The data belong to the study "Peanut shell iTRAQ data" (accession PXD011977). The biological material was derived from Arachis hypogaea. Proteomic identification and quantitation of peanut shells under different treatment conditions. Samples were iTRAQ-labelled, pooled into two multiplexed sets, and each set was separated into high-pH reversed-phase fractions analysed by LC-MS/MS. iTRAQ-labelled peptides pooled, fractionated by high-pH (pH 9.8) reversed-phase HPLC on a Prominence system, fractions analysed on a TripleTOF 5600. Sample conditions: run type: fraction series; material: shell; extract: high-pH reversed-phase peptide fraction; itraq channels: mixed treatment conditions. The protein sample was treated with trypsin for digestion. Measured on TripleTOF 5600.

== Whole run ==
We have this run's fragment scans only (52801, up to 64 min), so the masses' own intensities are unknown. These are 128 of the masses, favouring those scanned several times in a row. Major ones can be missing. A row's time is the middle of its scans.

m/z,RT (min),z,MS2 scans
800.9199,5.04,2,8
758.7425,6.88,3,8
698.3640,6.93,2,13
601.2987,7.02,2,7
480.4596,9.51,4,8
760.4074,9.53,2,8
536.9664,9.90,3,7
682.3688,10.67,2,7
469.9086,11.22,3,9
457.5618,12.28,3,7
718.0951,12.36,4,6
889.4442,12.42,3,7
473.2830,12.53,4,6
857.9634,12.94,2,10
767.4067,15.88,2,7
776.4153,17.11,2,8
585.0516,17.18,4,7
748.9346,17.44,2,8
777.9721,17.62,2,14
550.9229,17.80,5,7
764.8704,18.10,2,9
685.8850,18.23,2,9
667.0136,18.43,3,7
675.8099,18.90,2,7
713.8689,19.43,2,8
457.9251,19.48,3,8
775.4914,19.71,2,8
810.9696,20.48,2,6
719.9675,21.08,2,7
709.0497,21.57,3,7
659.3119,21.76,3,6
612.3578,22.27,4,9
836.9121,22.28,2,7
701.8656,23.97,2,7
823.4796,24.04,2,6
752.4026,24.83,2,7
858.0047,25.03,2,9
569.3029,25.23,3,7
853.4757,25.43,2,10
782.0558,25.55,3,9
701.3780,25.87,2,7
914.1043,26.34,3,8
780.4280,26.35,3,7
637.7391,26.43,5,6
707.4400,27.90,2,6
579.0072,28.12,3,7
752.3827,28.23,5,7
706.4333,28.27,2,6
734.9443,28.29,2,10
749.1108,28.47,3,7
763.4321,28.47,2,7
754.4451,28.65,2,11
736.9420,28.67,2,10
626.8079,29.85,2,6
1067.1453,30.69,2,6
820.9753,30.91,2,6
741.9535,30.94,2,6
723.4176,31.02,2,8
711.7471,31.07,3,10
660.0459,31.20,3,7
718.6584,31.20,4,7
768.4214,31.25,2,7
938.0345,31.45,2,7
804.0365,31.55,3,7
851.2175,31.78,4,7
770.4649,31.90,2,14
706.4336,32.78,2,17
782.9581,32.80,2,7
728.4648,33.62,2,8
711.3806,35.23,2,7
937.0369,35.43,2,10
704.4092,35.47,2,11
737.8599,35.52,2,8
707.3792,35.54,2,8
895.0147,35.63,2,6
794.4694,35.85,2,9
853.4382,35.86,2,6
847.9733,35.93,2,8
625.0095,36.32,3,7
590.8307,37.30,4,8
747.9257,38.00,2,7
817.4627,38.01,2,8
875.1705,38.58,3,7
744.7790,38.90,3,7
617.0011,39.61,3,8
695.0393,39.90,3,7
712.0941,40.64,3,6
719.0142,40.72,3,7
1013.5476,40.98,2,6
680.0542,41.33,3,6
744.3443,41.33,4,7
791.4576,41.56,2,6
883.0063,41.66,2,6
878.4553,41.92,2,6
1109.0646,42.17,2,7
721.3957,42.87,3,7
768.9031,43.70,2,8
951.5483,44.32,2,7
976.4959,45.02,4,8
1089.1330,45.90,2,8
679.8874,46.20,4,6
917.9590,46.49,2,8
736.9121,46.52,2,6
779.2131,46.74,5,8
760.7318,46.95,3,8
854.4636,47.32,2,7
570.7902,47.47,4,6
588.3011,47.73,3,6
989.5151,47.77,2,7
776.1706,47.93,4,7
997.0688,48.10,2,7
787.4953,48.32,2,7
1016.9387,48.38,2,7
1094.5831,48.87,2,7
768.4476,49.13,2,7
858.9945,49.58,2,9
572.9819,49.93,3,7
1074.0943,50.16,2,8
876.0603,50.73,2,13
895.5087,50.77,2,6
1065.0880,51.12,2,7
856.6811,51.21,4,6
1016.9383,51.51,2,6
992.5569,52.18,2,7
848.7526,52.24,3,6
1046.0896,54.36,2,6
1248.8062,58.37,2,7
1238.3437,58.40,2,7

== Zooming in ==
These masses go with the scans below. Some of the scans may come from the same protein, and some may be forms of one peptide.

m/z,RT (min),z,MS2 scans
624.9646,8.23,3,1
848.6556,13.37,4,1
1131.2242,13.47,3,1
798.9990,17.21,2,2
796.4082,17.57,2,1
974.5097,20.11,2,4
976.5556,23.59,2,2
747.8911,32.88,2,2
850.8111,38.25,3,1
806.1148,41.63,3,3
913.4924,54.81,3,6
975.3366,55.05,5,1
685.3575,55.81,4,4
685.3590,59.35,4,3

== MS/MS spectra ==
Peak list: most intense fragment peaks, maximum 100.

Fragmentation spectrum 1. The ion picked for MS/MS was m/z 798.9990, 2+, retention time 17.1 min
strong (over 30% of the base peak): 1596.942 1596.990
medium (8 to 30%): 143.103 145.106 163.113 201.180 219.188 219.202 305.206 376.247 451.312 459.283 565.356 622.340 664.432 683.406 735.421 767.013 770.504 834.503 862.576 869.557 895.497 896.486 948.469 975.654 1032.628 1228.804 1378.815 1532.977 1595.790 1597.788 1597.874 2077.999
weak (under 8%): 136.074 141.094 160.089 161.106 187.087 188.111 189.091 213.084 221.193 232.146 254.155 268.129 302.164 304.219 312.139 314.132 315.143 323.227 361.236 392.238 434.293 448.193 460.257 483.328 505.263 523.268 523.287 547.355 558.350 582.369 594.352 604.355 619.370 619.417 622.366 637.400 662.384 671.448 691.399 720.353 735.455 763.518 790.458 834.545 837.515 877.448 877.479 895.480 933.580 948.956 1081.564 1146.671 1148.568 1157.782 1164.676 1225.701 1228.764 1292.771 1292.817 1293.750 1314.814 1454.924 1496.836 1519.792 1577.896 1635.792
Ions assigned:
  1596.990 p
  451.312 y1
  376.247 b1
  834.503 b5
  565.356 y2
  664.432 y3
  1032.628 b7
  459.283 b2-CH4SO
  770.504 b5-CH4SO
  975.654 y6
  862.576 y5
  558.350 b3-CH4SO
  1146.671 b8
  933.580 b6
  523.287 b2
  434.293 y1-NH3
  604.355 b3-H2O
  594.352 a3
Shortlist:
- [iTRAQ8plex]-AM[Oxidation]VIVVVNK[iTRAQ8plex] (99%)
Source protein: Allergen Ara h 1, clone P41B (P43238)

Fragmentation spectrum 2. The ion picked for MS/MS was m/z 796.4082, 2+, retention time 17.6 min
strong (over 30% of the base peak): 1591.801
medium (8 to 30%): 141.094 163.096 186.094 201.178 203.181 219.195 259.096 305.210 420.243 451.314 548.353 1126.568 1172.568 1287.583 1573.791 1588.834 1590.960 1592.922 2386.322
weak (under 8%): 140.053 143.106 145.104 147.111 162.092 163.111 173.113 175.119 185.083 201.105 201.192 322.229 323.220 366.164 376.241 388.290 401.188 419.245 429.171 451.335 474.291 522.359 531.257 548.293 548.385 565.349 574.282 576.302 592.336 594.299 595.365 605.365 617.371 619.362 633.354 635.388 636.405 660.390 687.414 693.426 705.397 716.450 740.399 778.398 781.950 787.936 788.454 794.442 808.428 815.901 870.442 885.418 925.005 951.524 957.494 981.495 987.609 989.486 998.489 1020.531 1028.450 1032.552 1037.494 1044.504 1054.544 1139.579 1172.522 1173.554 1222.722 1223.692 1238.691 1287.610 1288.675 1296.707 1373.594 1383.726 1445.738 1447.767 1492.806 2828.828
Ions assigned:
  1591.801 p
  420.243 b1
  305.210 cleaved tag
  1126.568 b7
  1172.568 y10
  1044.504 y9
  957.494 y8
  548.293 b2
  885.418 b5
  175.119 y1
  870.442 y7
  594.299 y5
  981.495 b6-NH3
Shortlist:
- [iTRAQ8plex]-DQSSYLQGFSR (90%)
Source protein: Allergen Ara h 1, clone P41B (P43238)

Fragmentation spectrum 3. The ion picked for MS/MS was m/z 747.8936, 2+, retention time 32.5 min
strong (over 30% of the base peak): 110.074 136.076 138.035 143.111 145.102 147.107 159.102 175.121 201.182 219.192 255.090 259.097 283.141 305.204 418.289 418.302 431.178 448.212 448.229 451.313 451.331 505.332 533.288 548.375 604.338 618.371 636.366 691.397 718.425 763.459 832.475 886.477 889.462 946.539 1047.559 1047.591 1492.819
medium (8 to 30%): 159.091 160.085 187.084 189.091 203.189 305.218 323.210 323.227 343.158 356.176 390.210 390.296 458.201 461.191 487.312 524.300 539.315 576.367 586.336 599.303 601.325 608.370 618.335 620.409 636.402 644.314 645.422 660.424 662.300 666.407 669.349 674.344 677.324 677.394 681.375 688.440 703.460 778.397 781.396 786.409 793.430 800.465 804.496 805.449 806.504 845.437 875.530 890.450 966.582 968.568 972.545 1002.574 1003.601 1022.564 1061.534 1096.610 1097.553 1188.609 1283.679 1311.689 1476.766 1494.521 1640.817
Ions assigned:
  448.212 y4
  636.366 b3
  418.302 b1
  1047.591 b7
  618.371 b3-H2O
  946.539 b6
  505.332 b2
  832.475 b5
  390.296 a1
  608.370 a3
  804.496 a5
  487.312 b2-H2O
  1311.689 b10-H2O
Shortlist:
- [iTRAQ8plex]-ISMPVNTPGQF (99%)
Source protein: Allergen Ara h 1, clone P41B (P43238)

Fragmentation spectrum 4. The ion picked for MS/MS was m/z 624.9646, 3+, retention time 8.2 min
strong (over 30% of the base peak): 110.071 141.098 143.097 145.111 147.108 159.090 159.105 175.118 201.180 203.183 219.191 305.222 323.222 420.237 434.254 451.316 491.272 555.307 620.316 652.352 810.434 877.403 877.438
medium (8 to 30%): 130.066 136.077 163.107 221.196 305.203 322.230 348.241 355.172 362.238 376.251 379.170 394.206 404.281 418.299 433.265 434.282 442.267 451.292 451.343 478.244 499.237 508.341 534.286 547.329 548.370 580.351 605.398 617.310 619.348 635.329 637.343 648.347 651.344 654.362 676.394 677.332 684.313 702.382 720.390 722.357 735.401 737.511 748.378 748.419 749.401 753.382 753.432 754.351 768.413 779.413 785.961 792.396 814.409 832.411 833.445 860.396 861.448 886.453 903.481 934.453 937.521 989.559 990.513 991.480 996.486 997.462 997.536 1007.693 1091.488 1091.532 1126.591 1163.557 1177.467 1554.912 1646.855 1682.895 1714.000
Ions assigned:
  652.352 y6
  810.434 y8
  620.316 b3
  110.071 Imm-H
  159.090 Imm-W
  434.254 b1
  555.307 y5
  877.403 b5
  491.272 b2
  175.118 y1
  792.396 y8-H2O
  748.378 b4
  996.486 y9
  379.170 internal PGSH
  735.401 y7-H2O
  635.329 y6-NH3
  860.396 b5-NH3
Shortlist:
- [iTRAQ8plex]-EGEQEWGTPGSHVR (99%)
Source protein: Allergen Ara h 1, clone P41B (P43238)

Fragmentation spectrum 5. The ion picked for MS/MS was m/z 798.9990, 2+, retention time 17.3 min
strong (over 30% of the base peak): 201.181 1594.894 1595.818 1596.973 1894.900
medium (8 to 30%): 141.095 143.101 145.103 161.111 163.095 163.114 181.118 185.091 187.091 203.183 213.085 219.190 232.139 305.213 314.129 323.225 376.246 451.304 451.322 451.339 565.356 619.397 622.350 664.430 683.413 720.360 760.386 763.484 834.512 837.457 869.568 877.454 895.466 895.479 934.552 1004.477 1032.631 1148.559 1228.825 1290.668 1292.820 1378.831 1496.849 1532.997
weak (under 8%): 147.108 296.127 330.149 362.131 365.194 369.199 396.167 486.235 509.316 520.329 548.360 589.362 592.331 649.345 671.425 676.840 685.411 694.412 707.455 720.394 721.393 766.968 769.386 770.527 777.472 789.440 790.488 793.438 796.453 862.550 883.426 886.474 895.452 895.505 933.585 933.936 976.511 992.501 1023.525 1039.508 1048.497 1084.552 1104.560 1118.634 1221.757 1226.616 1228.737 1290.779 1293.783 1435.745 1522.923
The same precursor as scan 1 and at about the same time. Recurring here: scan 1's b1, b5, b6, b7, y1, y2 and y3.
Ions assigned:
  451.322 y1
  376.246 b1
  305.213 cleaved tag
  664.430 y3
  834.512 b5
  622.350 b3
  1032.631 b7
  763.484 y4
  869.568 b6-CH4SO
  565.356 y2
  790.488 p-NH3^2+
  933.585 b6
  862.550 y5
  1221.757 y8
Shortlist:
- [iTRAQ8plex]-AM[Oxidation]VIVVVNK[iTRAQ8plex] (90%)
Source protein: Allergen Ara h 1, clone P41B (P43238)

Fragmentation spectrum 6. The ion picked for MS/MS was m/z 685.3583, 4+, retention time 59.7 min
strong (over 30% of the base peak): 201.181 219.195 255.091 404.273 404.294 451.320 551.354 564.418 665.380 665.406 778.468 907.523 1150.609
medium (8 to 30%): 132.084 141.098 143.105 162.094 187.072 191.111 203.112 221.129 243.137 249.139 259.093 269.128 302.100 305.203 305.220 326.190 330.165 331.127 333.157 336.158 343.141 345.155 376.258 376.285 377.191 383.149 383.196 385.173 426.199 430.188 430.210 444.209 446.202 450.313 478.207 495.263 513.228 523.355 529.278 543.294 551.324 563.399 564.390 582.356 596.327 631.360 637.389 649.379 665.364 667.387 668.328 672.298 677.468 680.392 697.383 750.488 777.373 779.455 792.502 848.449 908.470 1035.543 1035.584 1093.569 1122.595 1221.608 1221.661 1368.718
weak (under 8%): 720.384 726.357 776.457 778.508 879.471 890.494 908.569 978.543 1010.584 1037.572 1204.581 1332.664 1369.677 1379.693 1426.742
Ions assigned:
  451.320 y1
  665.380 b3
  404.273 b1
  907.523 b5
  551.354 b2
  778.468 b4
  1150.609 b8
  1221.661 b9
  637.389 a3
  523.355 a2
  376.285 a1
  1368.718 b10
  302.100 internal ADD
  333.157 internal GGAF
  792.502 y4
  1093.569 b7
  1035.584 y7
  890.494 b5-NH3
Shortlist:
- [iTRAQ8plex]-VFNLEEGGAFTFSGADDLLK[iTRAQ8plex] (99%)
Source protein: Glutaredoxin-dependent peroxiredoxin (Ahy_B03g062420, A0A444ZU75)

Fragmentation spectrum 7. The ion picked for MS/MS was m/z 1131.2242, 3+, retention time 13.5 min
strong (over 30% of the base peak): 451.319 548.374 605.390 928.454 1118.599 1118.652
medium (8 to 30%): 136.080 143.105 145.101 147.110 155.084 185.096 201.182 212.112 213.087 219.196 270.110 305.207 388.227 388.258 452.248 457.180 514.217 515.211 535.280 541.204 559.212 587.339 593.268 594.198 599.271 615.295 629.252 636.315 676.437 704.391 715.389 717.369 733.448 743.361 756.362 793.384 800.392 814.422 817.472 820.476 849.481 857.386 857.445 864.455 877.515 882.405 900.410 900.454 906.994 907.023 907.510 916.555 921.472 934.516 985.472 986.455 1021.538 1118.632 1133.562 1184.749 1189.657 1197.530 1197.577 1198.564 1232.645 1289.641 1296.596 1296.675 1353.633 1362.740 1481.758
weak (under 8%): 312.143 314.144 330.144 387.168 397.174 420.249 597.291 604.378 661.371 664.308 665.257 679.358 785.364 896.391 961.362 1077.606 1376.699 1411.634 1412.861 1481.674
Ions assigned:
  1118.599 y10
  928.454 b6
  548.374 y2
  451.319 y1
  605.390 y3
  452.248 b1
  1296.596 b10
  934.516 y8
  985.472 b7
  733.448 y5
  1021.538 y9
  1197.530 b9
  676.437 y4
  743.361 b3
  820.476 y6
  1289.641 b11-CH4SO
  1189.657 y11
  921.472 b7-CH4SO
  877.515 y7
  800.392 b4
  1353.633 b11
  270.110 internal GPD
  900.454 a6
  715.389 a3
  1481.674 b13
  597.291 b2-H2O
  314.144 internal QGGA
Shortlist:
- [iTRAQ8plex]-M[Oxidation]YQGGAGPDVGGAGAAEDDYAPSGGSGAGPK[iTRAQ8plex] (99%)
Source protein: Heat shock cognate 70 kDa protein (Ahy_B06g081994, A0A444YMG7)

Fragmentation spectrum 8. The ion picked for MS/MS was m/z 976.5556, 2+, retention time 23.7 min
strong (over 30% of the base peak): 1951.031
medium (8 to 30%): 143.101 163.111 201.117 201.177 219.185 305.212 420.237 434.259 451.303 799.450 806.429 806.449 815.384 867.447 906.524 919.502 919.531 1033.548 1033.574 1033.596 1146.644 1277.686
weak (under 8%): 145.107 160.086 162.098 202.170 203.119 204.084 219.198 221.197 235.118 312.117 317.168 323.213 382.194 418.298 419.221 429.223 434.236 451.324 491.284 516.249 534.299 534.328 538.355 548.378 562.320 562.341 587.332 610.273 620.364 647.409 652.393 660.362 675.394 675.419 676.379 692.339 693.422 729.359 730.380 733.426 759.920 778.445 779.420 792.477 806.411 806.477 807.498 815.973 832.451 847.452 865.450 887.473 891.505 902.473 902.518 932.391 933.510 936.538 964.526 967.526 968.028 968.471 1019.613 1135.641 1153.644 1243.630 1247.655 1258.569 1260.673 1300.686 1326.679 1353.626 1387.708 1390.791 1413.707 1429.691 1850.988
Ions assigned:
  919.502 y5-NH3
  1033.574 y6
  806.429 b5
  305.212 cleaved tag
  1146.644 y7
  434.259 b1
  919.531 b6
  1277.686 y8
  799.450 y4
  1153.644 b8
  562.320 b3
  491.284 b2
  968.028 p-NH3^2+
  675.394 b4
  652.393 y3
  451.324 y1
  534.328 a3
  936.538 y5
  538.355 y2
  647.409 a4
  967.526 p-H2O^2+
  1300.686 b9
  1135.641 b8-H2O
  778.445 a5
  1390.791 y9
  1260.673 y8-NH3
  759.920 y11^2+
Shortlist:
- [iTRAQ8plex]-EGALMLPHFNSK[iTRAQ8plex] (99%)
Source protein: Allergen Ara h 1, clone P41B (P43238)

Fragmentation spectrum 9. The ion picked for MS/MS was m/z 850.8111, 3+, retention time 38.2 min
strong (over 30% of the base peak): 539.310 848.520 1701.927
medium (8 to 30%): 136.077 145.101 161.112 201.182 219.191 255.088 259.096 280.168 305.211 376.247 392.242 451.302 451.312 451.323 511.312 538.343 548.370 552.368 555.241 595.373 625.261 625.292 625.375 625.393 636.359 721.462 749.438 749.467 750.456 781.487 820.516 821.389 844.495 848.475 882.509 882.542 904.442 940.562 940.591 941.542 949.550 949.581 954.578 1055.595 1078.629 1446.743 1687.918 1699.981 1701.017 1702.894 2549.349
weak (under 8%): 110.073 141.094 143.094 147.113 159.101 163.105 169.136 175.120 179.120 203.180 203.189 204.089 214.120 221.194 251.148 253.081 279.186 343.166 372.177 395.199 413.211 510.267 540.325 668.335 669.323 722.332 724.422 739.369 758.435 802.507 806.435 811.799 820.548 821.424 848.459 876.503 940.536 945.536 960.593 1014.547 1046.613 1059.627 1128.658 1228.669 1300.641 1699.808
Ions assigned:
  848.520 b5
  539.310 b2
  451.323 y1
  625.375 y3
  1702.894 y14
  749.438 b4
  882.509 y6
  820.516 a5
  511.312 a2
  538.343 y2
  1078.629 y8
  636.359 b3
  305.211 cleaved tag
  392.242 b1
Shortlist:
- [iTRAQ8plex]-SFPLVPPSLDDPVTGVSSK[iTRAQ8plex] (99%)
Source protein: Cysteine-rich receptor-like protein kinase (Ahy_A09g042321, A0A445BFH8)

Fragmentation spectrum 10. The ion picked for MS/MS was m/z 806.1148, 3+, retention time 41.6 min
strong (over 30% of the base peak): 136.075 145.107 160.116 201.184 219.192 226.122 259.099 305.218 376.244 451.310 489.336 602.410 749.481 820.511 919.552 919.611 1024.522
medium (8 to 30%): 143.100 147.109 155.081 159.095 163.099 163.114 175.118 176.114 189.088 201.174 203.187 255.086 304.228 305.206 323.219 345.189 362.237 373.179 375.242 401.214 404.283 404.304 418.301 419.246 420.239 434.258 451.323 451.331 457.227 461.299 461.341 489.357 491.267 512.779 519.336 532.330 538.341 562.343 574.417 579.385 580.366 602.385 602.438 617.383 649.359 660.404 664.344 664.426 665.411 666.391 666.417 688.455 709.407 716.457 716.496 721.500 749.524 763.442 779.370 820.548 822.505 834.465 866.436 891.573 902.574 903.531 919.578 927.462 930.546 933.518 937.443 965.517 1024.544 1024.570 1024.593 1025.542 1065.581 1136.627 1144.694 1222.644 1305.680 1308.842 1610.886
Ions assigned:
  376.244 b1
  820.511 b5
  602.410 b3
  489.336 b2
  749.481 b4
  919.578 b6
  451.323 y1
  1144.694 b9
  461.341 a2
  666.417 y3
  574.417 a3
  1024.544 y6
  512.779 y6^2+
  579.385 y2
  562.343 y2-NH3
Shortlist:
- [iTRAQ8plex]-AILFAVPGAFTPTC[Carbamidomethyl]SQK[iTRAQ8plex] (99%)
Source protein: Glutaredoxin-dependent peroxiredoxin (Ahy_B03g062420, A0A444ZU75)

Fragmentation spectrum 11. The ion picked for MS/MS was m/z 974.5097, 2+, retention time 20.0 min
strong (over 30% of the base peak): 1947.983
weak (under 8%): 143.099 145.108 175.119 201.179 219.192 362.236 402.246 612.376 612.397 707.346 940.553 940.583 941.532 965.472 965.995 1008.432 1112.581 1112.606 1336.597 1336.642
Ions assigned:
  1947.983 p
  1008.432 b7
  940.553 y8
  612.376 y5
  362.236 b1
  1336.597 b10
  965.995 p-NH3^2+
  707.346 b4
  175.119 y1
  1112.606 y10
  402.246 y3
Shortlist:
- [iTRAQ8plex]-GSEEEGDITNPINLR (99%)
Source protein: Allergen Ara h 1, clone P41B (P43238)

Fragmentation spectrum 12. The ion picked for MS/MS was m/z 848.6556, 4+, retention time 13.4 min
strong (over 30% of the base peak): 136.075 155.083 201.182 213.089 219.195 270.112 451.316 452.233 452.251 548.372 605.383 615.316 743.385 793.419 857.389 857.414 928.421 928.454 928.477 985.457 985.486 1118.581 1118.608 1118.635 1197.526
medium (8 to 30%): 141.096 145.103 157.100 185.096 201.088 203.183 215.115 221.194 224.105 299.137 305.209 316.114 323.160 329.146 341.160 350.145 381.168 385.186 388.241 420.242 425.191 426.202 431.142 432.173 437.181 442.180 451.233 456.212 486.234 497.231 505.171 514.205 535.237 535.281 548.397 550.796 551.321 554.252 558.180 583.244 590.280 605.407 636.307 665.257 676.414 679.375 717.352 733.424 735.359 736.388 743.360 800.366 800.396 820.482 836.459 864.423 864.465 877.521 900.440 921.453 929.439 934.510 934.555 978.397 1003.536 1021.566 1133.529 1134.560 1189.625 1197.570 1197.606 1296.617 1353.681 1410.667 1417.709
The same neutral mass as scan 7, in a different charge state and at about the same time. Recurring here: that scan's b10, y1, y2, y3, y6, y7, y8 and y10.
Ions assigned:
  548.372 y2
  605.383 y3
  857.414 b5
  136.075 Imm-Y
  928.454 b6
  451.316 y1
  452.251 b1
  1118.608 y10
  615.316 b2
  985.457 b7
  793.419 b5-CH4SO
  1197.570 b9
  679.375 b3-CH4SO
  1296.617 b10
  934.510 y8
  820.482 y6
  1021.566 y9
  299.137 internal PSGG
  743.360 b3
  1410.667 b12
  329.146 internal DVGG
  877.521 y7
  431.142 internal AEDD
  1189.625 y11
  800.396 b4
  316.114 internal AED
  550.796 y10-H2O^2+
  1003.536 y9-H2O
  1417.709 b13-CH4SO
Shortlist:
- [iTRAQ8plex]-M[Oxidation]YQGGAGPDVGGAGAAEDDYAPSGGSGAGPK[iTRAQ8plex] (99%)
Source protein: Heat shock cognate 70 kDa protein (Ahy_B06g081994, A0A444YMG7)

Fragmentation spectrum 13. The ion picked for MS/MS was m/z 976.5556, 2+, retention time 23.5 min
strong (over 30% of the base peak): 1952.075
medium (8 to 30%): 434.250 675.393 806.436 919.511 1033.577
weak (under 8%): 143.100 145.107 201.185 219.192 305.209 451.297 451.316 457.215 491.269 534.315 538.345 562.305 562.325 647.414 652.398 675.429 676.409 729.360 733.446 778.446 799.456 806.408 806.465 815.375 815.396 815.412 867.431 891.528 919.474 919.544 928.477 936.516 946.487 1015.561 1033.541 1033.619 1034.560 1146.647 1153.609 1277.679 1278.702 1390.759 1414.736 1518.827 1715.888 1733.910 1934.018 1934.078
The same precursor as scan 8 and at about the same time. Shared peaks include that scan's y1, y2, y3, y4, y5, y6, y7 and y8.
Ions assigned:
  1952.075 p
  919.511 b6
  1033.577 y6
  806.436 b5
  675.393 b4
  434.250 b1
  562.305 b3
  1146.647 y7
  936.516 y5
  652.398 y3
  534.315 a3
  919.474 y5-NH3
  305.209 cleaved tag
  799.456 y4
  491.269 b2
  538.345 y2
  1414.736 b10
  1390.759 y9
  1153.609 b8
  451.316 y1
  1015.561 y6-H2O
  1277.679 y8
  1518.827 y11
Shortlist:
- [iTRAQ8plex]-EGALMLPHFNSK[iTRAQ8plex] (99%)
Source protein: Allergen Ara h 1, clone P41B (P43238)

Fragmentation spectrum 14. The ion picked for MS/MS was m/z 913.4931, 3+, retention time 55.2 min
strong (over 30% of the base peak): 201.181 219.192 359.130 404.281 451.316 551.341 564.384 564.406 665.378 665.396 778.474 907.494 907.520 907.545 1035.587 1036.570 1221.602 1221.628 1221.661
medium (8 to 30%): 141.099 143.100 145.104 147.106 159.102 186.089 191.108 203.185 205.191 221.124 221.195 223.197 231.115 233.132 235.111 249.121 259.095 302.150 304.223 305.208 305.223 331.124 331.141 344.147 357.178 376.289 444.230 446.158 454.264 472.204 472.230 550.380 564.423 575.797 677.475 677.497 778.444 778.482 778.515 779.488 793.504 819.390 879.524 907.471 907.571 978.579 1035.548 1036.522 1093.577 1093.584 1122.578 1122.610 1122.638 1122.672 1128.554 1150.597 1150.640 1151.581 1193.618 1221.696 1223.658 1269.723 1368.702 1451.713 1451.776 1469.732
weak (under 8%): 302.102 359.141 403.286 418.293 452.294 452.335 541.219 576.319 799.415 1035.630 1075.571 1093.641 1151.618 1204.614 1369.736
The same neutral mass as scan 6, at another charge, but 4 min earlier. Shared peaks include that scan's b2, b4, b5, b7, b8, b10, y1 and y7.
Ions assigned:
  404.281 b1
  451.316 y1
  665.396 b3
  778.474 b4
  907.520 b5
  907.545 y5
  907.494 p-H2O^3+
  564.406 y2
  1221.628 b9
  551.341 b2
  1035.587 y7
  1036.570 b6
  1150.597 b8
  231.115 internal FT-H2O
  1122.638 y8
  907.471 y15-H2O^2+
  1451.776 b11-H2O
  186.089 internal GGA
  1269.723 y9
  1122.610 a8
  978.579 y6
  249.121 internal FT
  331.124 internal SGAD
  1368.702 b10
  677.497 y3
  1093.584 b7
  344.147 internal DDL
  376.289 a1
  1469.732 b11
  357.178 internal NLE
  879.524 a5
  1075.571 b7-H2O
  1369.736 p^2+
  1204.614 b9-NH3
Shortlist:
- [iTRAQ8plex]-VFNLEEGGAFTFSGADDLLK[iTRAQ8plex] (99%)
Source protein: Glutaredoxin-dependent peroxiredoxin (Ahy_B03g062420, A0A444ZU75)

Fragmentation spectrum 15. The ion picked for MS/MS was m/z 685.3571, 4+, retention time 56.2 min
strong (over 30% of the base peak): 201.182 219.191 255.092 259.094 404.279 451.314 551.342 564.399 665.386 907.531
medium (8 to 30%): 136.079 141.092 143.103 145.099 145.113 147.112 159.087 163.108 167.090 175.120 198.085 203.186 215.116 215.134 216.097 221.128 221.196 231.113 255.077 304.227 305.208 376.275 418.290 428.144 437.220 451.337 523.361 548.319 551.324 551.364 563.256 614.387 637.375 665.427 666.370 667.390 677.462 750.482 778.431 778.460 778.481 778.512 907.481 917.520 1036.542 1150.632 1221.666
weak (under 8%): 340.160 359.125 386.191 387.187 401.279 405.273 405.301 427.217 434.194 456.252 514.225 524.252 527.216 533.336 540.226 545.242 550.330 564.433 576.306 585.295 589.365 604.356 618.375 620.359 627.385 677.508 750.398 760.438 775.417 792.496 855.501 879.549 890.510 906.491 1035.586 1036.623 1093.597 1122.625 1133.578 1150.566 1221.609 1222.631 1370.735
The same precursor as scan 6, but 3 min earlier. The peaks in common include that scan's b2, b3, b4, b5, b9, y1, y4 and y7.
Ions assigned:
  404.279 b1
  665.386 b3
  451.314 y1
  564.399 y2
  907.531 b5
  551.342 b2
  305.208 cleaved tag
  778.481 b4
  216.097 internal SGA
  907.481 y15-H2O^2+
  750.482 a4
  198.085 internal SGA-H2O
  1221.666 b9
  523.361 a2
  1036.542 b6
  1035.586 y7
  792.496 y4
  1370.735 y10
  533.336 b2-H2O
  890.510 y5-NH3
  1122.625 y8
  750.398 y11-H2O^2+
  1093.597 b7
  1133.578 b8-NH3
Shortlist:
- [iTRAQ8plex]-VFNLEEGGAFTFSGADDLLK[iTRAQ8plex] (99%)
Source protein: Glutaredoxin-dependent peroxiredoxin (Ahy_B03g062420, A0A444ZU75)

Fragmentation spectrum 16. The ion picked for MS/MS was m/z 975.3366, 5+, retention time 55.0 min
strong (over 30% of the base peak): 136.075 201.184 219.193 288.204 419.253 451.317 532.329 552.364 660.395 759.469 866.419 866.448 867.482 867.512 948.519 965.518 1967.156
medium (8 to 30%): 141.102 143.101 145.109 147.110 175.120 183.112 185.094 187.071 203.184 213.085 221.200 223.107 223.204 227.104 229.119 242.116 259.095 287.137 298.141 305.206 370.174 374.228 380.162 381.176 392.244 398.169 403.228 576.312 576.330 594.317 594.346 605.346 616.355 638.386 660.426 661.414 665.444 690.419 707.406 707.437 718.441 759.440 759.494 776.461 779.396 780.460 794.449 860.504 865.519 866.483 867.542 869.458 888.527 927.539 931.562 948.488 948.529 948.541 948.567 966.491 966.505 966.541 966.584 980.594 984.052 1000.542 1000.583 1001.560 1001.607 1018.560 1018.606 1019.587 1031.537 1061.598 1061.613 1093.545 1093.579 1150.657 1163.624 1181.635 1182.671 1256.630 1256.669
Ions assigned:
  136.075 Imm-Y
  451.317 y1
  1967.156 b14
  867.512 y5
  532.329 y7-H2O^2+
  552.364 y2
  966.541 b7
  594.346 b3
  948.529 b7-H2O
  398.169 internal FSY
  665.444 y3
  1061.613 b8-H2O
  707.437 b4
  298.141 internal PEA
  718.441 internal GDK[iTRAQ8plex]L
  1150.657 b9
  661.414 internal DK[iTRAQ8plex]L
  927.539 b13^2+
  380.162 internal FSY-H2O
  392.244 b1
  776.461 b5-H2O
  794.449 b5
  1182.671 y8
  980.594 y6
  576.330 b3-H2O
Shortlist:
- [iTRAQ8plex]-STTISATIAVGDK[iTRAQ8plex]LPEATFSYLDDAGEVQTTTISDLTK[iTRAQ8plex] (90%)
Source protein: Glutaredoxin-dependent peroxiredoxin (Ahy_B03g062420, A0A444ZU75)
Probably co-isolated: [iTRAQ8plex]-NLQVTASYPDGQSYQVSYNVDLR, charge 3, m/z 974.50; its peaks: y1 175.120, y2 288.204, y3 403.228, b3 660.395, b4 759.469, y10 1256.630

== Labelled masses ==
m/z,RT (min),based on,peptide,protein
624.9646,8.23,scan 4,[iTRAQ8plex]-EGEQEWGTPGSHVR,"Allergen Ara h 1, clone P41B (P43238)"
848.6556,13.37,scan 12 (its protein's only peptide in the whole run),[iTRAQ8plex]-M[Oxidation]YQGGAGPDVGGAGAAEDDYAPSGGSGAGPK[iTRAQ8plex],Heat shock cognate 70 kDa protein (A0A444YMG7) (rests on one peptide)
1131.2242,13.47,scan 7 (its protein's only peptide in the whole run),[iTRAQ8plex]-M[Oxidation]YQGGAGPDVGGAGAAEDDYAPSGGSGAGPK[iTRAQ8plex],Heat shock cognate 70 kDa protein (A0A444YMG7) (rests on one peptide)
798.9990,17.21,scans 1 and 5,[iTRAQ8plex]-AM[Oxidation]VIVVVNK[iTRAQ8plex],"Allergen Ara h 1, clone P41B (P43238)"
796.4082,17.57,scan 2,[iTRAQ8plex]-DQSSYLQGFSR,"Allergen Ara h 1, clone P41B (P43238)"
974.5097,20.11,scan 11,[iTRAQ8plex]-GSEEEGDITNPINLR,"Allergen Ara h 1, clone P41B (P43238)"
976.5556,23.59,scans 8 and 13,[iTRAQ8plex]-EGALMLPHFNSK[iTRAQ8plex],"Allergen Ara h 1, clone P41B (P43238)"
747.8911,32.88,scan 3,[iTRAQ8plex]-ISMPVNTPGQF,"Allergen Ara h 1, clone P41B (P43238)"
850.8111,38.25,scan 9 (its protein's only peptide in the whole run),[iTRAQ8plex]-SFPLVPPSLDDPVTGVSSK[iTRAQ8plex],Cysteine-rich receptor-like protein kinase (A0A445BFH8) (rests on one peptide)
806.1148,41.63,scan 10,[iTRAQ8plex]-AILFAVPGAFTPTC[Carbamidomethyl]SQK[iTRAQ8plex],Glutaredoxin-dependent peroxiredoxin (A0A444ZU75)
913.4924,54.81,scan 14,[iTRAQ8plex]-VFNLEEGGAFTFSGADDLLK[iTRAQ8plex],Glutaredoxin-dependent peroxiredoxin (A0A444ZU75)
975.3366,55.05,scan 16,[iTRAQ8plex]-STTISATIAVGDK[iTRAQ8plex]LPEATFSYLDDAGEVQTTTISDLTK[iTRAQ8plex],Glutaredoxin-dependent peroxiredoxin (A0A444ZU75)
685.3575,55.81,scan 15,[iTRAQ8plex]-VFNLEEGGAFTFSGADDLLK[iTRAQ8plex],Glutaredoxin-dependent peroxiredoxin (A0A444ZU75)
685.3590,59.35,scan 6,[iTRAQ8plex]-VFNLEEGGAFTFSGADDLLK[iTRAQ8plex],Glutaredoxin-dependent peroxiredoxin (A0A444ZU75)

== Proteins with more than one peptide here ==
- Scans 1, 2, 3, 4, 5, 8, 11 and 13: 6 peptides of Allergen Ara h 1, clone P41B (P43238). These scans cover residues 153-166, 288-298, 308-318, 387-401 and 440-460 of its 626 residues.
- Scans 6, 10, 14, 15 and 16: 3 peptides of Glutaredoxin-dependent peroxiredoxin (Ahy_B03g062420, A0A444ZU75). These scans cover residues 64-101, 105-121 and 210-229 of its 231 residues.